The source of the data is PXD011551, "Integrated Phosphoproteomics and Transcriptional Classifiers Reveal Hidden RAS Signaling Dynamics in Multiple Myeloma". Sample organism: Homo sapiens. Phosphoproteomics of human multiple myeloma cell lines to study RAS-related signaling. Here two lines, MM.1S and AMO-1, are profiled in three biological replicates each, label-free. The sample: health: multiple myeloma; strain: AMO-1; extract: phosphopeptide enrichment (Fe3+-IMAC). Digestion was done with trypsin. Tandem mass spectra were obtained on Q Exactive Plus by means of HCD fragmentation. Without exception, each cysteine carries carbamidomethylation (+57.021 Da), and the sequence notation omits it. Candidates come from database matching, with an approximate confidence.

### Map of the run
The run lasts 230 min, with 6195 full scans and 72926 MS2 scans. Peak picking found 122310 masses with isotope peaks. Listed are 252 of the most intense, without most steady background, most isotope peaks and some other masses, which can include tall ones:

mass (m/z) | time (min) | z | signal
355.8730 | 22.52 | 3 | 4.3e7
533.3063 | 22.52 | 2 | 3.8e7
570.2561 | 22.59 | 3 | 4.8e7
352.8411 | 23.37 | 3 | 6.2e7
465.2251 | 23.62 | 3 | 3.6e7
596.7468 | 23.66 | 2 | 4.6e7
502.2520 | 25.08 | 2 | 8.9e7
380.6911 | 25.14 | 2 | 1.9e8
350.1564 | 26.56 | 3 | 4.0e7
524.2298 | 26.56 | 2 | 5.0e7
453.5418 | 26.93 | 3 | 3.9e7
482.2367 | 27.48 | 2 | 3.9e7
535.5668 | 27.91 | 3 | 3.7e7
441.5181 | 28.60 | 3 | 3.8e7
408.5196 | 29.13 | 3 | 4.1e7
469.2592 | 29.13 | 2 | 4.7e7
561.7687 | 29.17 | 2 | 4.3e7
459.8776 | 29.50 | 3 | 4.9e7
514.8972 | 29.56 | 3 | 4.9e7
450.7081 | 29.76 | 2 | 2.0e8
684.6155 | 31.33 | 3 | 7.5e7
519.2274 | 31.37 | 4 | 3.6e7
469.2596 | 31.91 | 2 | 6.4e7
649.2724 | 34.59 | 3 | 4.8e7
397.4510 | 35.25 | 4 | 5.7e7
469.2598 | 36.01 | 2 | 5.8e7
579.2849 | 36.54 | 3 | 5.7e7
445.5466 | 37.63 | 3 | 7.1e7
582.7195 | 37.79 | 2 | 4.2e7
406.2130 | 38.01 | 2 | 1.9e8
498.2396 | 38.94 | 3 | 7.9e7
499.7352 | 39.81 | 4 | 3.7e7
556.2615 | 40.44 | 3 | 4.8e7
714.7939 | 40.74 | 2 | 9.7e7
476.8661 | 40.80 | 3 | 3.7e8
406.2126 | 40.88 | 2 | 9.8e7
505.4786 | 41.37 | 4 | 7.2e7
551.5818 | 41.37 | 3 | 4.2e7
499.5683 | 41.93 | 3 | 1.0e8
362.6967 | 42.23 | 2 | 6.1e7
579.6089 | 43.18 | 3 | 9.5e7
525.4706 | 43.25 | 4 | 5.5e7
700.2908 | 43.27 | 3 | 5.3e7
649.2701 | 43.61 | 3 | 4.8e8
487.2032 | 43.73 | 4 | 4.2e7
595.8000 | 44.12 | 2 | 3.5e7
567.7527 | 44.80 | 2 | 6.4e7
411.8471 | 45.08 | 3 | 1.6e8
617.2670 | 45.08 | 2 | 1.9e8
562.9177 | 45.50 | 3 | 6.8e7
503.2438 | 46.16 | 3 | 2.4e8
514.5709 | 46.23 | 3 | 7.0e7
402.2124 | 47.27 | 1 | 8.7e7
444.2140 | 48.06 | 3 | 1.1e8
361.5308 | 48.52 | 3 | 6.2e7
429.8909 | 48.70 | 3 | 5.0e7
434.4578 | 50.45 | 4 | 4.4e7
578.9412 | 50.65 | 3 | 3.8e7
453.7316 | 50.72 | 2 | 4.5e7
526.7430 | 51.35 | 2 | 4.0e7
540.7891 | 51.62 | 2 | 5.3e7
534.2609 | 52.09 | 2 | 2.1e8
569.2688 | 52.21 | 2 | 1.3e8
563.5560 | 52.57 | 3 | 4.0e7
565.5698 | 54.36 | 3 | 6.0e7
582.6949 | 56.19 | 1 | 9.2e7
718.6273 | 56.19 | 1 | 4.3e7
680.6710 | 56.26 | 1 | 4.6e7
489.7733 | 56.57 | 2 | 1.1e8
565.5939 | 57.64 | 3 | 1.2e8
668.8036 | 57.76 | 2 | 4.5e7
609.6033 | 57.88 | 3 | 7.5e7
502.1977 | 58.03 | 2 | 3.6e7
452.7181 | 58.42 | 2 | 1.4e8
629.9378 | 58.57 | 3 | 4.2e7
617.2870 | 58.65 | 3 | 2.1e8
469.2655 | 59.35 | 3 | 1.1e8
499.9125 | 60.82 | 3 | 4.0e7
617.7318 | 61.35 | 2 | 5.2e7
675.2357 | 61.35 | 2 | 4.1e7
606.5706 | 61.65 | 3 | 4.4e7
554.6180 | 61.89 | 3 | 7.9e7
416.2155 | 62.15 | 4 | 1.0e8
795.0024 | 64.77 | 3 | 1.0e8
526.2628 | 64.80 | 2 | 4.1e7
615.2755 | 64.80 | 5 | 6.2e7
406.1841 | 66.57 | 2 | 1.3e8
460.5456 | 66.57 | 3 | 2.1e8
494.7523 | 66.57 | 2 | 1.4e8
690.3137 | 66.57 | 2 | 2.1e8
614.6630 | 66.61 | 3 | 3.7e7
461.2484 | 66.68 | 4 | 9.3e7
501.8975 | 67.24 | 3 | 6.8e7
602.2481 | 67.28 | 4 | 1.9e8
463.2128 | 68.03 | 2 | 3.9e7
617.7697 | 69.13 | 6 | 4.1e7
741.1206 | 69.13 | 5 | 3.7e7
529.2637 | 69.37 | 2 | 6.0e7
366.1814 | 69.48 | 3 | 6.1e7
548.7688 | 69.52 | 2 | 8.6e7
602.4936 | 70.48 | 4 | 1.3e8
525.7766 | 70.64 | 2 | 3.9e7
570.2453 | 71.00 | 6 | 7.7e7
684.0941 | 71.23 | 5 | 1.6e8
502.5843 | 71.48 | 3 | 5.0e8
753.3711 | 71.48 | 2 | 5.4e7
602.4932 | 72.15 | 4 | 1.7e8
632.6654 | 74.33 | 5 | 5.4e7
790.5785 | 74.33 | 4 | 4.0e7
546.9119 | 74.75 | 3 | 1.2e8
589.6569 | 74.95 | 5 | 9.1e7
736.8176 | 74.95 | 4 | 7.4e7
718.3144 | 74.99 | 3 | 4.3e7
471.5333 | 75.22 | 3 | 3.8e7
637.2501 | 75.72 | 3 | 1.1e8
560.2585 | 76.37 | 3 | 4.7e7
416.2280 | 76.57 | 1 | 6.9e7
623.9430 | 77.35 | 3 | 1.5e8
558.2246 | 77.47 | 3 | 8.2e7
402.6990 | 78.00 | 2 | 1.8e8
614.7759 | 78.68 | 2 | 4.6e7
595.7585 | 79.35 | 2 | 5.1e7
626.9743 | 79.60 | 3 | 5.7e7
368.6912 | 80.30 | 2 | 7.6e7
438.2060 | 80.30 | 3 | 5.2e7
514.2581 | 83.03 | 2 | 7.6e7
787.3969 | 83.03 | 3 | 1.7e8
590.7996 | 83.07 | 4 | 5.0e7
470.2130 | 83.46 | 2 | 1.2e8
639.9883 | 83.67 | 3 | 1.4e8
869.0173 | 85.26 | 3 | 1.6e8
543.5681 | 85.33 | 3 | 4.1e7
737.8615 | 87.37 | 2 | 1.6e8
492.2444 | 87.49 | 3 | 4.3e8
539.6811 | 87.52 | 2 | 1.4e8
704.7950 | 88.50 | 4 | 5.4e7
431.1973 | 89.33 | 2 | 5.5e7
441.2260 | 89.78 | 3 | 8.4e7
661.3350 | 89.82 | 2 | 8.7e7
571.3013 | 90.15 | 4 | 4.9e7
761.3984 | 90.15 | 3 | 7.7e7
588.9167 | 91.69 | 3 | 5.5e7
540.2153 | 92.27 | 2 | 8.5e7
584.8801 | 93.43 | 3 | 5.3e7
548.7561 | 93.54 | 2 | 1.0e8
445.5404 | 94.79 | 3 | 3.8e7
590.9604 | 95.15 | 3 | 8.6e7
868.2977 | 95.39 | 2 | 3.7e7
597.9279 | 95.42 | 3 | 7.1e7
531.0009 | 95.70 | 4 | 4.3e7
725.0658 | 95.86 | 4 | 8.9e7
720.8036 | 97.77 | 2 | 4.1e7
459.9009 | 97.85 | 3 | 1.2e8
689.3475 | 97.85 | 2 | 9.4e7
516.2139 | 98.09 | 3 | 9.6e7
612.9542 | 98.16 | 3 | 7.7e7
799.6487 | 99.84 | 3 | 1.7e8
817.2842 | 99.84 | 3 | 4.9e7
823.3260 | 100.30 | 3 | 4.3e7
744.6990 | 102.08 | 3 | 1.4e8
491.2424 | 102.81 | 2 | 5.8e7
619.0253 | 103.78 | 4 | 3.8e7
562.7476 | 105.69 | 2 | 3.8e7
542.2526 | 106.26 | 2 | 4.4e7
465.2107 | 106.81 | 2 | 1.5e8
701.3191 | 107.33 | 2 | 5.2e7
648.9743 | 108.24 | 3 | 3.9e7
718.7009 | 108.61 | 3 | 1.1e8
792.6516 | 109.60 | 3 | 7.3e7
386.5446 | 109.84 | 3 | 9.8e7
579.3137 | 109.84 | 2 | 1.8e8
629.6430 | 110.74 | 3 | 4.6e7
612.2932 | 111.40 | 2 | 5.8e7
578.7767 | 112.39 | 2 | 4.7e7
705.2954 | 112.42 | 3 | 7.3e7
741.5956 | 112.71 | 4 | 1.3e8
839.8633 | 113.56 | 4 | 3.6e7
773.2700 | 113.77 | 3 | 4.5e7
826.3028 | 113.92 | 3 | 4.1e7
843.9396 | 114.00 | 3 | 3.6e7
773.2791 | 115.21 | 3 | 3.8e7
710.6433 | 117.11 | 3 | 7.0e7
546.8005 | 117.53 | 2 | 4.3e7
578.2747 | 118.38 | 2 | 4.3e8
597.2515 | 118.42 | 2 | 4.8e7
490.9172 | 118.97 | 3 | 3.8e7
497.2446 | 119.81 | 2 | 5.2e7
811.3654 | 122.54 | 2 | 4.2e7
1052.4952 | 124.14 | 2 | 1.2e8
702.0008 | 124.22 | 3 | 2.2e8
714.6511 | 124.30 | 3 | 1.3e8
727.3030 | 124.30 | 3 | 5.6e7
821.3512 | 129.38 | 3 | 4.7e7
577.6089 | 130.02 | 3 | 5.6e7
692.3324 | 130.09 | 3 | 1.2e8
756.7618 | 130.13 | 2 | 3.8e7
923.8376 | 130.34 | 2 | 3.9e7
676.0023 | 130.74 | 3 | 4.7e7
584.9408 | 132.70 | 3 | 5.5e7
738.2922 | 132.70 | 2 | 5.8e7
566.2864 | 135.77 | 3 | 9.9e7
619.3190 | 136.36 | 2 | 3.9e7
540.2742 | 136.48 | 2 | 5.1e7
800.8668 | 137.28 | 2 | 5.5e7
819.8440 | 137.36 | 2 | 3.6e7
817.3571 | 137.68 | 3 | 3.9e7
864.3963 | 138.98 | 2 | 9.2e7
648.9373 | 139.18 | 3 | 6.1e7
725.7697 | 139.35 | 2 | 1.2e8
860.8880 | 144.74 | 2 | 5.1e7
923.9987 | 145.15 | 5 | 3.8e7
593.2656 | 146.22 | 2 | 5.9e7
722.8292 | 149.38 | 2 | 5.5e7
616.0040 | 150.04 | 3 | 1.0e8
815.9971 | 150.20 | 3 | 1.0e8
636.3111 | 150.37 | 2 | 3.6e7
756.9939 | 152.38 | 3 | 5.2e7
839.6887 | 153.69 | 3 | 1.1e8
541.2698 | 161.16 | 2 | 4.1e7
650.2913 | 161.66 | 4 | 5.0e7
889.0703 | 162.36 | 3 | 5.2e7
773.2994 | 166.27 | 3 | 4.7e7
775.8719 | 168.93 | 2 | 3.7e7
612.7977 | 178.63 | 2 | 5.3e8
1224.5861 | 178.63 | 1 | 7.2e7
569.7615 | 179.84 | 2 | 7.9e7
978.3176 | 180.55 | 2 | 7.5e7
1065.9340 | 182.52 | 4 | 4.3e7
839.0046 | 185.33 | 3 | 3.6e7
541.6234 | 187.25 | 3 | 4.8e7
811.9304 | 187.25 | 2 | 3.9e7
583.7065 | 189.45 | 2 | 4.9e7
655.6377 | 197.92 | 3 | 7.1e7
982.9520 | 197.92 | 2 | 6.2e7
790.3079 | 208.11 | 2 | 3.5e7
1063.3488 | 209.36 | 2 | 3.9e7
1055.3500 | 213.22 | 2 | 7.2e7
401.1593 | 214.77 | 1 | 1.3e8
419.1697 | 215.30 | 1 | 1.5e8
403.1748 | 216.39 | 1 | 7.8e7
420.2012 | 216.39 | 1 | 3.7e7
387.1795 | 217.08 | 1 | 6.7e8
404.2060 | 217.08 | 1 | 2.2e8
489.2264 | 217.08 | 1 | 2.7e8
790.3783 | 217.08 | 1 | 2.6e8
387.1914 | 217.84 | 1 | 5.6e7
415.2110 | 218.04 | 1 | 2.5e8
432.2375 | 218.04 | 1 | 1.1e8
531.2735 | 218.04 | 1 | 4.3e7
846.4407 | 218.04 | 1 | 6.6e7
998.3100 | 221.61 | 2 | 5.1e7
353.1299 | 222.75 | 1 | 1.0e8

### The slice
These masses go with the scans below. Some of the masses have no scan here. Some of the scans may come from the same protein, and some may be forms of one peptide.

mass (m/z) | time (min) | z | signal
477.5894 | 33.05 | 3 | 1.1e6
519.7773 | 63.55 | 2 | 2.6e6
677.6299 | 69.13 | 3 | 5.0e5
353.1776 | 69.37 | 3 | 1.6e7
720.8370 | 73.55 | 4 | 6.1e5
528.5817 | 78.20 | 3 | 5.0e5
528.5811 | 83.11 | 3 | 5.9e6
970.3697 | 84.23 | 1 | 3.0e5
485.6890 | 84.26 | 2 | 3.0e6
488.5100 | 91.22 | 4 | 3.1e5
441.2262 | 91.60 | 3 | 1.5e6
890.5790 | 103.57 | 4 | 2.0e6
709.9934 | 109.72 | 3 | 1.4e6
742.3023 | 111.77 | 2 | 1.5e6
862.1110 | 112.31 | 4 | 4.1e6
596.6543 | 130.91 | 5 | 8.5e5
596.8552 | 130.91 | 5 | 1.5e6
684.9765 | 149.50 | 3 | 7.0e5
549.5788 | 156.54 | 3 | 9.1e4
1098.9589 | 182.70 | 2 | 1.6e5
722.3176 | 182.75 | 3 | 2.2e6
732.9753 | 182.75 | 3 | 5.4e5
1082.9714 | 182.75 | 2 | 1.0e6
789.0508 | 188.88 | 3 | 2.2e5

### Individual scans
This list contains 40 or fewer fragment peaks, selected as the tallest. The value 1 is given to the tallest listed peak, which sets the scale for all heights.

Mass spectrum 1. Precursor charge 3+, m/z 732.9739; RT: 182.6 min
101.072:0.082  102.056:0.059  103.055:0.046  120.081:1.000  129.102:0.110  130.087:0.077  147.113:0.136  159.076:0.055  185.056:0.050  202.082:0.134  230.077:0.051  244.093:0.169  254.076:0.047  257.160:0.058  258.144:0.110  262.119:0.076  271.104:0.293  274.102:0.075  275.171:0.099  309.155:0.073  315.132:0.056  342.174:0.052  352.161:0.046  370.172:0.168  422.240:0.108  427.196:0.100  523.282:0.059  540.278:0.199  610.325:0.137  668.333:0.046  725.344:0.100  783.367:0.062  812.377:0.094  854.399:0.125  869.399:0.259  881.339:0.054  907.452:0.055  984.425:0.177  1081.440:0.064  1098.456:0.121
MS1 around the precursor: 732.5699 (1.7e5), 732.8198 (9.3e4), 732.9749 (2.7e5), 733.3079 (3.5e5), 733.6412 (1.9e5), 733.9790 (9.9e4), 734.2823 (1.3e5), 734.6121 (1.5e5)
ID: SNS[Phospho]VGIQDAFNDGSDSTFQK
Match probability: 0.98
Annotation:
imm Q 101.072
imm F 120.081
y1-H2O+ 129.102
y1-NH3+ 130.087
y1+ 147.113
b2-NH3+ 185.056
b2+ 202.082
internal ND 230.077
internal QD 244.093
y2-H2O+ 257.160
y2-NH3+ 258.144
internal FN 262.119
b3-H3PO4+ 271.104
y2+ 275.171
internal QDA 315.132
b4-H3PO4+ 370.172
y3+ 422.240
b5-H3PO4+ 427.196
y4+ 523.282
b6-H3PO4+ 540.278
y5+ 610.325
b7-H3PO4+ 668.333
y6+ 725.344
b8-H3PO4+ 783.367
y7+ 812.377
b9-H3PO4+ 854.399
y8+ 869.399
b8+ 881.339
y9+ 984.425
b10-H2O+ 1081.440

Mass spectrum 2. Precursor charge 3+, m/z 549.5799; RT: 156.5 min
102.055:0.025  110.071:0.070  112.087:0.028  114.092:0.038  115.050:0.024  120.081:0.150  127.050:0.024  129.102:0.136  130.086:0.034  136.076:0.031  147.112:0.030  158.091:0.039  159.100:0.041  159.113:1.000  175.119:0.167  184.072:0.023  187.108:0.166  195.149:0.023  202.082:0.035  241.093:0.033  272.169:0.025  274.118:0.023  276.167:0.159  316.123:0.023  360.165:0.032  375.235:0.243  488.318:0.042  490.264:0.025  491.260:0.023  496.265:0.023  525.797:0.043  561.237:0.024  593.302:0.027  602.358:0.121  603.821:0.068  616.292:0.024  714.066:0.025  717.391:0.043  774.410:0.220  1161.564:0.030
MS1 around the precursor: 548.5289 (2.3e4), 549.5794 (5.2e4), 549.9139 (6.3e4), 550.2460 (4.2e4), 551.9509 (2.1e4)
ID: SVGGSGGGS[Phospho]FGDNLVTR
Match probability: 0.70
Runners-up: SVGGS[Phospho]GGGSFGDNLVTR - 0.25
Annotation (first sequence):
imm R-NH3 112.087
internal GG 115.050
imm F 120.081
y1-NH3+ 158.091
a2+ 159.113
y1+ 175.119
internal GGS-H2O 184.072
b2+ 187.108
internal GGS 202.082
y2+ 276.167
y3+ 375.235
y4+ 488.318
y5+ 602.358
y6+ 717.391
y7+ 774.410
y12-H3PO4+ 1161.564

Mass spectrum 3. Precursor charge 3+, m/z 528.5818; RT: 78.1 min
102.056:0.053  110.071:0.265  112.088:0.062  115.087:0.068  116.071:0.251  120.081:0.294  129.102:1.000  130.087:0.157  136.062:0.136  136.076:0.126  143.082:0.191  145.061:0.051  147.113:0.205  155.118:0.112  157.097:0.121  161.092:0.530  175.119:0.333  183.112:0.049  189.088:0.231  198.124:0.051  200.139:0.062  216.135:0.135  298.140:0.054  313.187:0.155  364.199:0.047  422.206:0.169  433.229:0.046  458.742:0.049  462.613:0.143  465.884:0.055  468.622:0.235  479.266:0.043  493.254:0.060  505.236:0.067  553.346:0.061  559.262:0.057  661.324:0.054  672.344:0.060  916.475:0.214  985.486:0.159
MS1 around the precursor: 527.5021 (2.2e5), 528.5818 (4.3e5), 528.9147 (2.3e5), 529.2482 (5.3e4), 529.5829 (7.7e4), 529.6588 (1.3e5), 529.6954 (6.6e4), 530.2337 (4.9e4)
ID: TSPSKS[Phospho]PFLHSGMK
Match probability: 0.95
Annotation:
imm H 110.071
imm F 120.081
y1-H2O+ 129.102
y1-NH3+ 130.087
y1+ 147.113
a2+ 161.092
b2+ 189.088
internal PSK 313.187
y4+ 422.206
y8++ 458.742
y9-H3PO4++ 493.254
y5+ 559.262
y6+ 672.344
y8+ 916.475
y9-H3PO4+ 985.486

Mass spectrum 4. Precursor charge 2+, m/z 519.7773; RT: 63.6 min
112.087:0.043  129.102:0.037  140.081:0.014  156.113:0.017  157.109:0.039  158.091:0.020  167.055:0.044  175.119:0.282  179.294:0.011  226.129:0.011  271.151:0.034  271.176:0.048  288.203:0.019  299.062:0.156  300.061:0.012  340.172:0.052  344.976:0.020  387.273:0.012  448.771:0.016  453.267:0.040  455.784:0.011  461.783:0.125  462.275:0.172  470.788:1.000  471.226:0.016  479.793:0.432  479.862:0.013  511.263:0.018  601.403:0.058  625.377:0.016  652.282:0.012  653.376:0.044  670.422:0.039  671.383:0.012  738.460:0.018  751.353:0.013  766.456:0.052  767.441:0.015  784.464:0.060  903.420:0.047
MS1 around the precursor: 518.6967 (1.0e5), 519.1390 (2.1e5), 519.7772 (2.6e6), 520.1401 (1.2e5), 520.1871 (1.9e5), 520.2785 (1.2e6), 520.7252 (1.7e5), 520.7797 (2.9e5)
ID: RNS[Phospho]TIVLR
Match probability: 0.99
Annotation:
imm R-NH3 112.087
y1-H2O+ 157.109
y1-NH3+ 158.091
y1+ 175.119
b2+ 271.151
y2-NH3+ 271.176
y2+ 288.203
b3-H3PO4+ 340.172
y3+ 387.273
p-H3PO4++ 470.788
p-NH3++ 511.263
y5+ 601.403
b5+ 652.282
b6-H3PO4+ 653.376
y6-H3PO4+ 670.422
b6+ 751.353
b7-H3PO4+ 766.456
y7-H3PO4+ 784.464

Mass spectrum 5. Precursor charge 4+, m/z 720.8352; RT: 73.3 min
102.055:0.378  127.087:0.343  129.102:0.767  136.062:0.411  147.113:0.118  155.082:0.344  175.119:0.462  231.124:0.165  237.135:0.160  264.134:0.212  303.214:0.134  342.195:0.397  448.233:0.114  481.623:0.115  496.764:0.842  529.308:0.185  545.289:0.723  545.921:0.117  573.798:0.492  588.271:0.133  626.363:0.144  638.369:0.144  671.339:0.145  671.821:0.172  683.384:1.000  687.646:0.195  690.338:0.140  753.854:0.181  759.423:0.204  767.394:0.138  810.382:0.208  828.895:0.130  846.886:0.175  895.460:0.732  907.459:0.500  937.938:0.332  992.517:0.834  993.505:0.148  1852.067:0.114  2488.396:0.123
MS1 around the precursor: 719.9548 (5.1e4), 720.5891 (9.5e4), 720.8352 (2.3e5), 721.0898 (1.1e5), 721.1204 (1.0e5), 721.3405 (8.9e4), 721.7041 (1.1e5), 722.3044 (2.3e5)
ID: KHVTTAEGT[Phospho]PGTTDQEGPPPDGPPEKR as its M+1 isotope
Match probability: 0.90
Annotation:
imm E 102.055
internal PG-CO 127.087
internal PG 155.082
y1+ 175.119
internal HV 237.135
y2+ 303.214
y6++ 342.195
y8++ 448.233
y9++ 496.764
y4+ 529.308
y10++ 545.289
y11++ 573.798
y5+ 626.363
b6+ 638.369
y6+ 683.384
b15-H3PO4++ 753.854
b7+ 767.394
y15++ 810.382
b17-H3PO4++ 846.886
y8+ 895.460
b9-H3PO4+ 907.459
y18++ 937.938
y9+ 992.517

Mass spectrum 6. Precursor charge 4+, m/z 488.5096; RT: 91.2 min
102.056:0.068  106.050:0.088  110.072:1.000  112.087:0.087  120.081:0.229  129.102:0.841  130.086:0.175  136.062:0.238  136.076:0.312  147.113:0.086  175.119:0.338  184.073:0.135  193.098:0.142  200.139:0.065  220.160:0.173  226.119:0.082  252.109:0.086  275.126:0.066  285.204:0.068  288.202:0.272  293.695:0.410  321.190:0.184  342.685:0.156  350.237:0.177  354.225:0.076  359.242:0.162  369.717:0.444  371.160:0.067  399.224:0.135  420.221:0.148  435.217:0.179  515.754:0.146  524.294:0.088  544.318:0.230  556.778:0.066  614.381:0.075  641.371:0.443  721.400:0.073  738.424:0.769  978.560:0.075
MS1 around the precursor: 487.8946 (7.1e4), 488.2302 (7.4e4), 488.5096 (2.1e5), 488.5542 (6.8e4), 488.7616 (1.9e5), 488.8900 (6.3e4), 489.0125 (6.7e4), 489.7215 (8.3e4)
ID: RKS[Phospho]LFINHHPPGQIAR
Match probability: 0.99
Annotation:
imm H 110.072
imm R-NH3 112.087
imm F 120.081
y1+ 175.119
internal NH 252.109
internal HH 275.126
b2+ 285.204
y6++ 321.190
b3-H3PO4+ 354.225
y3+ 359.242
y7++ 369.717
y5+ 544.318
b5-H3PO4+ 614.381
y6+ 641.371
y7-NH3+ 721.400
y7+ 738.424
b8-H3PO4+ 978.560

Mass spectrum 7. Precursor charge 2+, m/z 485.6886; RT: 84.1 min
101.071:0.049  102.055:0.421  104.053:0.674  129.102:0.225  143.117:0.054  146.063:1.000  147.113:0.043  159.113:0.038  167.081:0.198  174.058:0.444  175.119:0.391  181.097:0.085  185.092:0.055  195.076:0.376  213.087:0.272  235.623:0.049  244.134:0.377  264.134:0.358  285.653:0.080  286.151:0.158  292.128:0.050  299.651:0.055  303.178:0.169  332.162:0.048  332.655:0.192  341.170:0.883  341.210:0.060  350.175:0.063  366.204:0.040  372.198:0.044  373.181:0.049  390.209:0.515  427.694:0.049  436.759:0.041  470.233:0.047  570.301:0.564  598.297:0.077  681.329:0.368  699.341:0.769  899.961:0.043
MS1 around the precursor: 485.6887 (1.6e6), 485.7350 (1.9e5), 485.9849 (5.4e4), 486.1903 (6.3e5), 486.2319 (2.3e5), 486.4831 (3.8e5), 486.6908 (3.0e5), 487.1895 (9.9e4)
ID: [Acetyl]-MET[Phospho]PSQR
Match probability: 0.95
Annotation:
imm Q 101.071
imm E 102.055
imm M 104.053
a1+ 146.063
internal PS-H2O 167.081
b1+ 174.058
y1+ 175.119
internal PS 185.092
y4-NH3++ 235.623
y4++ 244.134
y5-H3PO4++ 285.653
y2-NH3+ 286.151
y2+ 303.178
y6-H3PO4++ 350.175
y3-H2O+ 372.198
y3-NH3+ 373.181
y3+ 390.209
y4-NH3+ 470.233
y5-H3PO4+ 570.301
y6-H3PO4+ 699.341

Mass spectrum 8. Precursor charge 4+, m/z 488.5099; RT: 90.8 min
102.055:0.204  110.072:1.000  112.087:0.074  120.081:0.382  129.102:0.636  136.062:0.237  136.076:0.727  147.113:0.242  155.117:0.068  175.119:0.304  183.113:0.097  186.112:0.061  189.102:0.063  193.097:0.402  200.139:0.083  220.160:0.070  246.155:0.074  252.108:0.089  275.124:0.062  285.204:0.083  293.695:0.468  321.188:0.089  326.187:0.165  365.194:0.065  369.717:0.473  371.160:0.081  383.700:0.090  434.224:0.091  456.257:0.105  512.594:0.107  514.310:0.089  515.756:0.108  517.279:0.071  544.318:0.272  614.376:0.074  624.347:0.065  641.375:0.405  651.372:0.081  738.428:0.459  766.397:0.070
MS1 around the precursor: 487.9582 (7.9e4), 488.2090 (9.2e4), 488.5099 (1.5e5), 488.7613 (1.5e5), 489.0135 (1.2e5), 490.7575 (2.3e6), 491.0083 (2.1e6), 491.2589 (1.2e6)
Same precursor as scan 6 and at about the same time. The peaks in common include scan 6's b2+, y1+, y5+, y6+, y6++, y7+ and y7++.
ID: RKS[Phospho]LFINHHPPGQIAR
Match probability: 0.99
Annotation:
imm H 110.072
imm R-NH3 112.087
imm F 120.081
y1+ 175.119
b4+++ 189.102
y2+ 246.155
internal NH 252.108
internal HH 275.124
b2+ 285.204
y6++ 321.188
internal INH 365.194
y7++ 369.717
y5+ 544.318
b5-H3PO4+ 614.376
y6-NH3+ 624.347
y6+ 641.375
y7+ 738.428

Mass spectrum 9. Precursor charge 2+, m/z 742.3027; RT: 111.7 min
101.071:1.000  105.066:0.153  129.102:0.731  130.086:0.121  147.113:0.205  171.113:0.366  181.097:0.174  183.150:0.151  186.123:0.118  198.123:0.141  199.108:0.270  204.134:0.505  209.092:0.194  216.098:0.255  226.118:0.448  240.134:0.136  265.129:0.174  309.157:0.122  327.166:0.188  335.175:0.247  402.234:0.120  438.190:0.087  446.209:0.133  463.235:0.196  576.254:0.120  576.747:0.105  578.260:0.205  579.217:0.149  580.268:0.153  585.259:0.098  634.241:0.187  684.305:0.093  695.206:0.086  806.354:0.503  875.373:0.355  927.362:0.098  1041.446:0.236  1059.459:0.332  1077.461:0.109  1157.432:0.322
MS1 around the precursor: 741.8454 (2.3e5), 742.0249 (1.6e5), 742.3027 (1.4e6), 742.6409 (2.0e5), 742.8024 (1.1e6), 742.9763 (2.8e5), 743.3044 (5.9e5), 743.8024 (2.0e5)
ID: TPQPSS[Phospho]PMDQMGK
Match probability: 0.99
Annotation:
imm Q 101.071
y1-H2O+ 129.102
y1-NH3+ 130.086
y1+ 147.113
a2+ 171.113
b2-H2O+ 181.097
y2-H2O+ 186.123
internal PQ-CO 198.123
b2+ 199.108
y2+ 204.134
internal PQ 226.118
b3-H2O+ 309.157
b3+ 327.166
y3+ 335.175
y8-H3PO4++ 438.190
y4-NH3+ 446.209
y4+ 463.235
y5+ 578.260
y10++ 579.217
b6-H3PO4+ 580.268
y11-H2O++ 634.241
internal PSS[Phospho]PMD 695.206
y7+ 806.354
y8-H3PO4+ 875.373
y10-H3PO4+ 1059.459
y10+ 1157.432

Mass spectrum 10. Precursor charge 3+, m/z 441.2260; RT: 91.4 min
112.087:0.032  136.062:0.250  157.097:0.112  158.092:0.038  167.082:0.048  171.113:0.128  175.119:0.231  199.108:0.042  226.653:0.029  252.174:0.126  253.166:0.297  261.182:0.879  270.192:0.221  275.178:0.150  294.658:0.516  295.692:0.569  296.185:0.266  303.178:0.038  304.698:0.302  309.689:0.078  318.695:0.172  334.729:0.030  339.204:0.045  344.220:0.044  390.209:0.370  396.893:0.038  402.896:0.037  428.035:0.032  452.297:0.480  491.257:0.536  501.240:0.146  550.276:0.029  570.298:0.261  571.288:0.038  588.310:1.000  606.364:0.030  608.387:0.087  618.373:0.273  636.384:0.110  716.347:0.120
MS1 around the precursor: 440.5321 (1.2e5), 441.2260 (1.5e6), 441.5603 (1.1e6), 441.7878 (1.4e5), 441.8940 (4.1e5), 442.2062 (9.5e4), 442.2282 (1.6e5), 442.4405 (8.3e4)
ID: LRLS[Phospho]PSPTSQR
Match probability: 0.99
Annotation:
imm R-NH3 112.087
y1-NH3+ 158.092
internal PT-CO 171.113
y1+ 175.119
internal PT 199.108
b4-H3PO4++ 226.653
b2-NH3+ 253.166
b2+ 270.192
b5-H3PO4++ 275.178
y5++ 294.658
y2+ 303.178
b6-H3PO4++ 318.695
y3+ 390.209
b4-H3PO4+ 452.297
y4+ 491.257
b9-H2O++ 501.240
b4+ 550.276
y5-H2O+ 570.298
y5-NH3+ 571.288
y5+ 588.310
b6-H3PO4+ 636.384
b6-H2O+ 716.347

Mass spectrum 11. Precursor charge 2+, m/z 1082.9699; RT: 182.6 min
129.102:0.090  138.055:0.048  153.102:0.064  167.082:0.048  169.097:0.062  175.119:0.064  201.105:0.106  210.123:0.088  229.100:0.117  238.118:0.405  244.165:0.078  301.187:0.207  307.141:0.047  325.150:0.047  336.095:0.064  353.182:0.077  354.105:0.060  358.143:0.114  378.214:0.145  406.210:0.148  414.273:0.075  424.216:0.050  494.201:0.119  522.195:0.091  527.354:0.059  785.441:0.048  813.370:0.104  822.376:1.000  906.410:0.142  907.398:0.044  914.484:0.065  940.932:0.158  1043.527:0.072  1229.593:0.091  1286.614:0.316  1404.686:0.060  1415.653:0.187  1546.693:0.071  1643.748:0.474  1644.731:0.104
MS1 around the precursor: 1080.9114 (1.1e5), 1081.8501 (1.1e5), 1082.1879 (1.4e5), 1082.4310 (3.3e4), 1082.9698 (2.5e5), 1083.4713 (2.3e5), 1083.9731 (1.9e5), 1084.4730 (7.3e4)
ID: VSS[Phospho]PAPMEGGEEEEELLGPK
Match probability: 0.95
Annotation:
y1-H2O+ 129.102
b2-H2O+ 169.097
internal PM-CO 201.105
internal PM 229.100
y2+ 244.165
y3+ 301.187
b3-H2O+ 336.095
b4-H3PO4+ 353.182
b3+ 354.105
internal PME 358.143
y4+ 414.273
b5-H3PO4+ 424.216
a5+ 494.201
b5+ 522.195
y5+ 527.354
y7+ 785.441
y15-H2O++ 813.370
y15++ 822.376
y8+ 914.484
y18-H3PO4++ 940.932
y9+ 1043.527
y11+ 1229.593
y12+ 1286.614
y13+ 1415.653
y14+ 1546.693
y15+ 1643.748

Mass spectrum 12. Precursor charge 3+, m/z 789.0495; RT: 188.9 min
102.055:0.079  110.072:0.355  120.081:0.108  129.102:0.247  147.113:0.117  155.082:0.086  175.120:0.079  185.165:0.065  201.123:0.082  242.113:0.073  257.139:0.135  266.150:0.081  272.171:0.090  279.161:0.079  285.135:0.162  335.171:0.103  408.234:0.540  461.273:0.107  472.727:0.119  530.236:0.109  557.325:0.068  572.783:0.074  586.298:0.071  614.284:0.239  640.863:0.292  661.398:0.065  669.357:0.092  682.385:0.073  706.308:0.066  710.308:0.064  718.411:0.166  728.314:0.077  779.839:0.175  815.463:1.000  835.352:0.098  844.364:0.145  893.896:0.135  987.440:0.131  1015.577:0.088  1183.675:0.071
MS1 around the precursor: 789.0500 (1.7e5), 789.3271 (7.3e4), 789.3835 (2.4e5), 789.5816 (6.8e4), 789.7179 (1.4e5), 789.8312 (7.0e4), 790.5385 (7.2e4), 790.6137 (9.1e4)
ID: GDGGSTTGLSAT[Phospho]PPASLPGSLTNVK
Match probability: 0.55
Runners-up: GDGGS[Phospho]TTGLSATPPASLPGSLTNVK - 0.15; GDGGST[Phospho]TGLSATPPASLPGSLTNVK - 0.05; GDGGSTT[Phospho]GLSATPPASLPGSLTNVK - 0.05
Annotation (first sequence):
y1-H2O+ 129.102
y1+ 147.113
internal PG 155.082
internal LS 201.123
internal PGS 242.113
internal PPA 266.150
y8++ 408.234
y4+ 461.273
y5-NH3+ 557.325
y13++ 640.863
y14-H3PO4++ 682.385
y7+ 718.411
b9-H2O+ 728.314
y8+ 815.463
b12-H3PO4+ 987.440
y10+ 1015.577
y12+ 1183.675

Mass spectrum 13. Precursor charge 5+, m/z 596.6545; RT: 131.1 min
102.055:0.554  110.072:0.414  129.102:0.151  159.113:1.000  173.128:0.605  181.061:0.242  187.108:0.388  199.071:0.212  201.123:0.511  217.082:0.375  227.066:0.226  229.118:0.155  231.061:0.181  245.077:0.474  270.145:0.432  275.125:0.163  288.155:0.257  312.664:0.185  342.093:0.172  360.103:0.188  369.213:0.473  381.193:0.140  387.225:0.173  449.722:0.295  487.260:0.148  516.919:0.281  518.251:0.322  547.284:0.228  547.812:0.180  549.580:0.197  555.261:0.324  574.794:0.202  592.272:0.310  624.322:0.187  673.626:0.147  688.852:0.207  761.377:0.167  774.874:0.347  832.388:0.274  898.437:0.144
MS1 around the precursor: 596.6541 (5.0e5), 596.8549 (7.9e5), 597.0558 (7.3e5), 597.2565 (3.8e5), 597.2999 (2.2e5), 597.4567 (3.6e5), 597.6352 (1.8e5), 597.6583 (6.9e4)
ID: SVTVVEDDEDEDGDDLLHHHHVS[Phospho]GSR
Match probability: 0.50
Runners-up: SVTVVEDDEDEDGDDLLHHHHVSGS[Phospho]R - 0.40
Annotation (first sequence):
imm E 102.055
imm H 110.072
a2+ 159.113
internal VT-CO 173.128
b2+ 187.108
internal VT 201.123
internal ED-CO 217.082
internal ED-H2O 227.066
internal VE 229.118
internal DD 231.061
internal ED 245.077
b3-H2O+ 270.145
internal HH 275.125
b3+ 288.155
y6-H3PO4++ 312.664
internal EDD-H2O 342.093
internal EDD 360.103
b4-H2O+ 369.213
y7-H3PO4++ 381.193
b4+ 387.225
y8-H3PO4++ 449.722
y5-H3PO4+ 487.260
y9-H3PO4++ 518.251
y14+++ 549.580
y10-H3PO4++ 574.794
y6-H3PO4+ 624.322
y12-H3PO4++ 688.852
y7-H3PO4+ 761.377
y14-H3PO4++ 774.874
y15-H3PO4++ 832.388
y8-H3PO4+ 898.437

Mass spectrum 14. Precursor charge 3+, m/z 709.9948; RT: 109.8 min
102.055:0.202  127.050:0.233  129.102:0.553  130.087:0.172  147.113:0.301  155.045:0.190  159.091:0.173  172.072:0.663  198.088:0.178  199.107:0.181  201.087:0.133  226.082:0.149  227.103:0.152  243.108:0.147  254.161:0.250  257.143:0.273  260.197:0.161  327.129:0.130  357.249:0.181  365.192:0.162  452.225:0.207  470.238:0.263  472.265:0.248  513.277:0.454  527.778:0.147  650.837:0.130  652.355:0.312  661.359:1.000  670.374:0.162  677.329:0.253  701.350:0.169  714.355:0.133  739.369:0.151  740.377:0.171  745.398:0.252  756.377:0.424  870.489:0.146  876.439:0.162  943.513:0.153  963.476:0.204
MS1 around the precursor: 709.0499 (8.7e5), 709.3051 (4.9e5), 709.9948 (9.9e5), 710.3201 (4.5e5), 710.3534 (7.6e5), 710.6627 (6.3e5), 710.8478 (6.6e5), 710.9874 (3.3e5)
ID: LRNKS[Phospho]NEDQSMGNWQIK
Match probability: 0.90
Annotation:
imm E 102.055
y1-H2O+ 129.102
y1-NH3+ 130.087
y1+ 147.113
imm W 159.091
y2+ 260.197
b8-H3PO4++ 470.238
p-H3PO4+++ 677.329
y6+ 745.398
y7+ 876.439
y8+ 963.476

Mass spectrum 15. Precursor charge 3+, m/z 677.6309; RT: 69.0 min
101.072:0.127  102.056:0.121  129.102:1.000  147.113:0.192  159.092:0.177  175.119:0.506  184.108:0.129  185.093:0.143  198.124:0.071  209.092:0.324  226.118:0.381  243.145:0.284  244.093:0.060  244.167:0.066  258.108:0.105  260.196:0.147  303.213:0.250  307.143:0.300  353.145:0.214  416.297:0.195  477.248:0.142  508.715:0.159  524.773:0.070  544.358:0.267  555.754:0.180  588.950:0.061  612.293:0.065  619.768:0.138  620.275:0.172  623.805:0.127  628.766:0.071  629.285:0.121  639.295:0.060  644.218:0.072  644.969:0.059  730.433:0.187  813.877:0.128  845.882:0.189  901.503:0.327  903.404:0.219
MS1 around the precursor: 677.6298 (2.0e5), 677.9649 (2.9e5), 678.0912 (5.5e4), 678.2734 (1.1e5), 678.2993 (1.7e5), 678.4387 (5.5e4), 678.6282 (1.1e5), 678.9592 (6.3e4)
ID: NKSNEDQS[Phospho]M[Oxidation]GNWQIKR
Match probability: 0.55
Runners-up: NKS[Phospho]NEDQSM[Oxidation]GNWQIKR - 0.45
Annotation (first sequence):
imm Q 101.072
imm E 102.056
imm W 159.092
y1+ 175.119
b2-NH3+ 226.118
b2+ 243.145
y2+ 303.213
y3+ 416.297
y8++ 524.773
y4+ 544.358
p-H3PO4+++ 644.969
y5+ 730.433
y14-H3PO4++ 845.882
y7+ 901.503

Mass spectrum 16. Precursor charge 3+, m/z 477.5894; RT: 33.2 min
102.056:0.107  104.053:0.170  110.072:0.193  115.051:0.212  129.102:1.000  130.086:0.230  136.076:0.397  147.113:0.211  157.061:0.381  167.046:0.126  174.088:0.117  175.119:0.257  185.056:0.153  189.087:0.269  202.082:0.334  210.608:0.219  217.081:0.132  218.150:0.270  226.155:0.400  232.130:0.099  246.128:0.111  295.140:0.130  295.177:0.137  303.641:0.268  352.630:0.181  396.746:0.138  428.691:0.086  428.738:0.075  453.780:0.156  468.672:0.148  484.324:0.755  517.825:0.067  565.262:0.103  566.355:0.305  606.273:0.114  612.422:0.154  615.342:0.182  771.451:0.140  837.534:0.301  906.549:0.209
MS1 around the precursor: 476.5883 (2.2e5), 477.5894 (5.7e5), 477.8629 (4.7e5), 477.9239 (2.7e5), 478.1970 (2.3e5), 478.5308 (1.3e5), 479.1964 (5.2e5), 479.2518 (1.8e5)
ID: SNPKS[Phospho]PQKPIVR
Match probability: 0.99
Annotation:
a2+ 174.088
y1+ 175.119
b2-NH3+ 185.056
b2+ 202.082
y8-H3PO4++ 453.780
y4+ 484.324
y9-H3PO4++ 517.825
y10-H3PO4++ 566.355
y5+ 612.422
y10++ 615.342
y7+ 837.534
y8-H3PO4+ 906.549

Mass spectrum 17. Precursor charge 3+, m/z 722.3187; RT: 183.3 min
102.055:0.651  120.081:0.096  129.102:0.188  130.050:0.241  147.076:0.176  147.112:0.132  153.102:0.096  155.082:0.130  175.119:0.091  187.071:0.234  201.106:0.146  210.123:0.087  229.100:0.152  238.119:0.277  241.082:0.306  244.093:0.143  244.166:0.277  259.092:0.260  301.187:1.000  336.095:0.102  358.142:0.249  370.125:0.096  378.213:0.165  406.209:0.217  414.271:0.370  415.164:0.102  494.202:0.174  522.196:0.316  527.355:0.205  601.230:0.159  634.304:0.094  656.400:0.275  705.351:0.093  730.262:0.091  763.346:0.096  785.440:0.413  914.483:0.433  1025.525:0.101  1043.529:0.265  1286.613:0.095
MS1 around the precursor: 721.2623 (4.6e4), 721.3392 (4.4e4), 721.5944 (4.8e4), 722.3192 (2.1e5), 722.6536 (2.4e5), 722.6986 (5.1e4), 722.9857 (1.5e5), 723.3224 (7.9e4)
Same neutral mass as scan 11, in a different charge state. Shared peaks include scan 11's y2+, y3+, y4+, y5+, y7+, y8+, y9+ and y12+.
ID: VSS[Phospho]PAPMEGGEEEEELLGPK
Match probability: 0.80
Runners-up: VS[Phospho]SPAPMEGGEEEEELLGPK - 0.15
Annotation (first sequence):
imm E 102.055
y1-H2O+ 129.102
y1+ 147.112
internal GP 155.082
internal EG 187.071
internal PM-CO 201.106
internal PM 229.100
internal EE-H2O 241.082
internal EGG 244.093
y2+ 244.166
internal EE 259.092
y3+ 301.187
b3-H2O+ 336.095
internal PME 358.142
y4+ 414.271
internal PMEG 415.164
a5+ 494.202
b5+ 522.196
y5+ 527.355
internal PMEGGE 601.230
y6+ 656.400
y7+ 785.440
y8+ 914.483
y9-H2O+ 1025.525
y9+ 1043.529
y12+ 1286.613

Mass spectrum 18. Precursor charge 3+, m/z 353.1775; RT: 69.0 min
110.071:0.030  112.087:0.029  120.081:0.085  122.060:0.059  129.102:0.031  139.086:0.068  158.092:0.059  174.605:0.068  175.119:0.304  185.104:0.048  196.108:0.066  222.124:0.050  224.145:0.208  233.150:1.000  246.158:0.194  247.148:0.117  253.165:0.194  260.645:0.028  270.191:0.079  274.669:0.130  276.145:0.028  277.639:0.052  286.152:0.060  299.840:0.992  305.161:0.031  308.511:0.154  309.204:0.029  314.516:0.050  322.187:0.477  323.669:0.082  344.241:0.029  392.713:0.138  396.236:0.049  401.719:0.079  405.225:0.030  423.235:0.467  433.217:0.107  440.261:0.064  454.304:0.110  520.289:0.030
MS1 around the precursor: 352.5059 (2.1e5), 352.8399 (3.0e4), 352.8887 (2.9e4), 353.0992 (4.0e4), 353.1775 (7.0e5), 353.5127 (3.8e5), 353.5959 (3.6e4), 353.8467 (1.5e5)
ID: IRTS[Phospho]PTFR
Match probability: 0.75
Runners-up: IRT[Phospho]SPTFR - 0.20
Annotation (first sequence):
imm R-NH3 112.087
imm F 120.081
y1-NH3+ 158.092
y1+ 175.119
b2-NH3+ 253.165
y4++ 260.645
b2+ 270.191
y2-NH3+ 305.161
y2+ 322.187
y3-H2O+ 405.225
y3+ 423.235
b4-H3PO4+ 440.261
y4+ 520.289

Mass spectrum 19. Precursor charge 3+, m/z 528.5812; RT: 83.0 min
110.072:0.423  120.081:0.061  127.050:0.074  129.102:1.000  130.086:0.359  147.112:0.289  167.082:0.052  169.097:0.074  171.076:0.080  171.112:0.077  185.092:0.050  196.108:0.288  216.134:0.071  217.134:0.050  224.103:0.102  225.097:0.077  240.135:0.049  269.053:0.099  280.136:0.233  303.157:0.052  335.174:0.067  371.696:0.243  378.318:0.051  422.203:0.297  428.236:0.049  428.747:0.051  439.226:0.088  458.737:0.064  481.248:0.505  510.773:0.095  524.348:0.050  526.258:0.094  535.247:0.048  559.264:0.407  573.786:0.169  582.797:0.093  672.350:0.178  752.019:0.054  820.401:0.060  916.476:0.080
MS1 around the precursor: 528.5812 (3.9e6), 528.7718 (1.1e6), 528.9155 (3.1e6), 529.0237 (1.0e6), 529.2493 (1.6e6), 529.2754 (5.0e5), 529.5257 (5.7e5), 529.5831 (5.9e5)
The same precursor as scan 3, but 5 min later. A modification may sit on another residue here, which would move the fragments between the two sites. Shared peaks include that scan's y1+, y4+, y5+, y6+, y8+ and y8++.
ID: TS[Phospho]PSKSPFLHSGMK
Match probability: 0.85
Runners-up: T[Phospho]SPSKSPFLHSGMK - 0.05
Annotation (first sequence):
imm H 110.072
imm F 120.081
y1-H2O+ 129.102
y1-NH3+ 130.086
y1+ 147.112
internal PS-H2O 167.082
b2-H3PO4+ 171.076
internal PS 185.092
internal SK 216.134
internal HS 225.097
b2+ 269.053
y5++ 280.136
y3+ 335.174
y4+ 422.203
y8++ 458.737
y5+ 559.264
y6+ 672.350
y8+ 916.476

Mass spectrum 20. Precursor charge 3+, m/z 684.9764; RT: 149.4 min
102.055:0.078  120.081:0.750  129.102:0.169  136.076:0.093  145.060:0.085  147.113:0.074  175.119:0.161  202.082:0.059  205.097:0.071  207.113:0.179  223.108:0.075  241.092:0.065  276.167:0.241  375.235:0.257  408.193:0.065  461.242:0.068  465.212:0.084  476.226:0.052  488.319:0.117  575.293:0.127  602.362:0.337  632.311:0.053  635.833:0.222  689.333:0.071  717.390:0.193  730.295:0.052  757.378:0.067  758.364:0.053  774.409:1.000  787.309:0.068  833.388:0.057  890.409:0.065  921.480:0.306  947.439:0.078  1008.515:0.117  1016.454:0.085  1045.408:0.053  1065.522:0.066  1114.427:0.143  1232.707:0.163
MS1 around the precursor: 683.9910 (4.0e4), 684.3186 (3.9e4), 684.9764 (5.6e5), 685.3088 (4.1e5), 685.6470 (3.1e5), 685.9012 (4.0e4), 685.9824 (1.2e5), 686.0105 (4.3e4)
ID: SYRS[Phospho]VGGSGGGSFGDNLVTR
Match probability: 0.80
Runners-up: S[Phospho]YRSVGGSGGGSFGDNLVTR - 0.20
Annotation (first sequence):
imm F 120.081
imm Y 136.076
internal GS 145.060
y1+ 175.119
internal GGS 202.082
internal FG 205.097
a2+ 223.108
y2+ 276.167
y3+ 375.235
y8++ 461.242
b4-H3PO4+ 476.226
y4+ 488.319
b5-H3PO4+ 575.293
y5+ 602.362
b6-H3PO4+ 632.311
b7-H3PO4+ 689.333
y6+ 717.390
b6+ 730.295
y7-NH3+ 757.378
y7+ 774.409
b7+ 787.309
b9-H3PO4+ 833.388
b10-H3PO4+ 890.409
y8+ 921.480
b11-H3PO4+ 947.439
y9+ 1008.515
b11+ 1045.408
y10+ 1065.522
b12-H2O+ 1114.427

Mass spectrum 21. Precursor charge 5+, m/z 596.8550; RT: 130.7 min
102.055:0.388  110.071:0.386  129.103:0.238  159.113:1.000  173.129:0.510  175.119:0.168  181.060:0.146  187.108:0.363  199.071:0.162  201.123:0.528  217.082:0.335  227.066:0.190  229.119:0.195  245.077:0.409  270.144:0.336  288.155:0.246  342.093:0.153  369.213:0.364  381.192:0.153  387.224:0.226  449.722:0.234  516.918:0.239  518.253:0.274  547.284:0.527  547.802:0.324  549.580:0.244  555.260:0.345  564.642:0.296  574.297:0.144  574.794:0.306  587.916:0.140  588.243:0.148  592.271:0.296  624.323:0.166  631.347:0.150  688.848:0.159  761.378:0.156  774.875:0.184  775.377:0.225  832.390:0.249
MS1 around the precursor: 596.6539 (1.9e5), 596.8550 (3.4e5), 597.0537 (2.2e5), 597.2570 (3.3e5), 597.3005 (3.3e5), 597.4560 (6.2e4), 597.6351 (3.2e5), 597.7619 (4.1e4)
ID: SVTVVEDDEDEDGDDLLHHHHVS[Phospho]GSR as its M+1 isotope
Match probability: 0.70
Runners-up: SVTVVEDDEDEDGDDLLHHHHVSGS[Phospho]R as its M+1 isotope - 0.30
Annotation (first sequence):
imm E 102.055
imm H 110.071
a2+ 159.113
internal VT-CO 173.129
y1+ 175.119
b2+ 187.108
internal VT 201.123
internal ED-CO 217.082
internal ED-H2O 227.066
internal VE 229.119
internal ED 245.077
b3-H2O+ 270.144
b3+ 288.155
b4-H2O+ 369.213
y7-H3PO4++ 381.192
b4+ 387.224
y8-H3PO4++ 449.722
y9-H3PO4++ 518.253
y14+++ 549.580
y10-H3PO4++ 574.794
y15+++ 587.916
y6-H3PO4+ 624.323
y12-H3PO4++ 688.848
y7-H3PO4+ 761.378
y14-H3PO4++ 774.875
y14-H3PO4++ 13C 775.377
y15-H3PO4++ 832.390

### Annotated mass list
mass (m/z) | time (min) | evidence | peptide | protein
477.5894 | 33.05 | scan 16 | SNPKS[Phospho]PQKPIVR | BRAF
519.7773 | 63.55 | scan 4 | RNS[Phospho]TIVLR | NAV1
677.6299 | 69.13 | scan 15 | NKSNEDQS[Phospho]M[Oxidation]GNWQIKR (site uncertain) | LMNA
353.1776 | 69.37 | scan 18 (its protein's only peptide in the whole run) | IRTS[Phospho]PTFR (site uncertain) | RPL23A (rests on one peptide)
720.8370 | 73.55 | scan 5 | KHVTTAEGT[Phospho]PGTTDQEGPPPDGPPEKR as its M+1 isotope | ARID1A
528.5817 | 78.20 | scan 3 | TSPSKS[Phospho]PFLHSGMK | ARID1A
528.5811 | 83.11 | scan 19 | TS[Phospho]PSKSPFLHSGMK (site uncertain) | ARID1A
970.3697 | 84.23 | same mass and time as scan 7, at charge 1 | [Acetyl]-MET[Phospho]PSQR | LMNA
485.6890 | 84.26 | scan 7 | [Acetyl]-MET[Phospho]PSQR | LMNA
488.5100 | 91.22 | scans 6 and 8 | RKS[Phospho]LFINHHPPGQIAR | CCNY
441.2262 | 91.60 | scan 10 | LRLS[Phospho]PSPTSQR | LMNA
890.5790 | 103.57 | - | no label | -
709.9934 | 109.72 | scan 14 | LRNKS[Phospho]NEDQSMGNWQIK | LMNA
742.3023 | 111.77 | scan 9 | TPQPSS[Phospho]PMDQMGK | ARID1A
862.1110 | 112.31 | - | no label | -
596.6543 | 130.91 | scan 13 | SVTVVEDDEDEDGDDLLHHHHVS[Phospho]GSR (site uncertain) | a variant or close relative of LMNA
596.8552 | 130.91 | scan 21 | SVTVVEDDEDEDGDDLLHHHHVS[Phospho]GSR as its M+1 isotope (site uncertain) | a variant or close relative of LMNA
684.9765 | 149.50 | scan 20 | SYRS[Phospho]VGGSGGGSFGDNLVTR (site uncertain) | LMNA
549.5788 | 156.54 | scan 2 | SVGGSGGGS[Phospho]FGDNLVTR (site uncertain) | LMNA
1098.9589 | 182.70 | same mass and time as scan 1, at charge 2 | SNS[Phospho]VGIQDAFNDGSDSTFQK | ARID1A
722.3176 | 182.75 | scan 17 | VSS[Phospho]PAPMEGGEEEEELLGPK (site uncertain) | ARID1A
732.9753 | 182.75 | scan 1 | SNS[Phospho]VGIQDAFNDGSDSTFQK | ARID1A
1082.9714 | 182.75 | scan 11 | VSS[Phospho]PAPMEGGEEEEELLGPK | ARID1A
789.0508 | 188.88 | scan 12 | GDGGSTTGLSAT[Phospho]PPASLPGSLTNVK (site uncertain) | BRAF

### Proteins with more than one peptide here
- Scans 1, 3, 5, 9, 11, 17 and 19: 5 peptides of AT-rich interactive domain-containing protein 1A (ARID1A, O14497). These scans cover residues 377-389, 1182-1201, 1599-1612, 1753-1772 and 1880-1906 of its 2285 residues.
- Scans 2, 7, 10, 13, 14, 15, 20 and 21: 7 peptides of Prelamin-A/C (LMNA, P02545) or of its close relatives.
- Scans 12 and 16: 2 peptides of Serine/threonine-protein kinase B-raf (BRAF, P15056). These scans cover residues 147-158 and 390-414 of its 766 residues.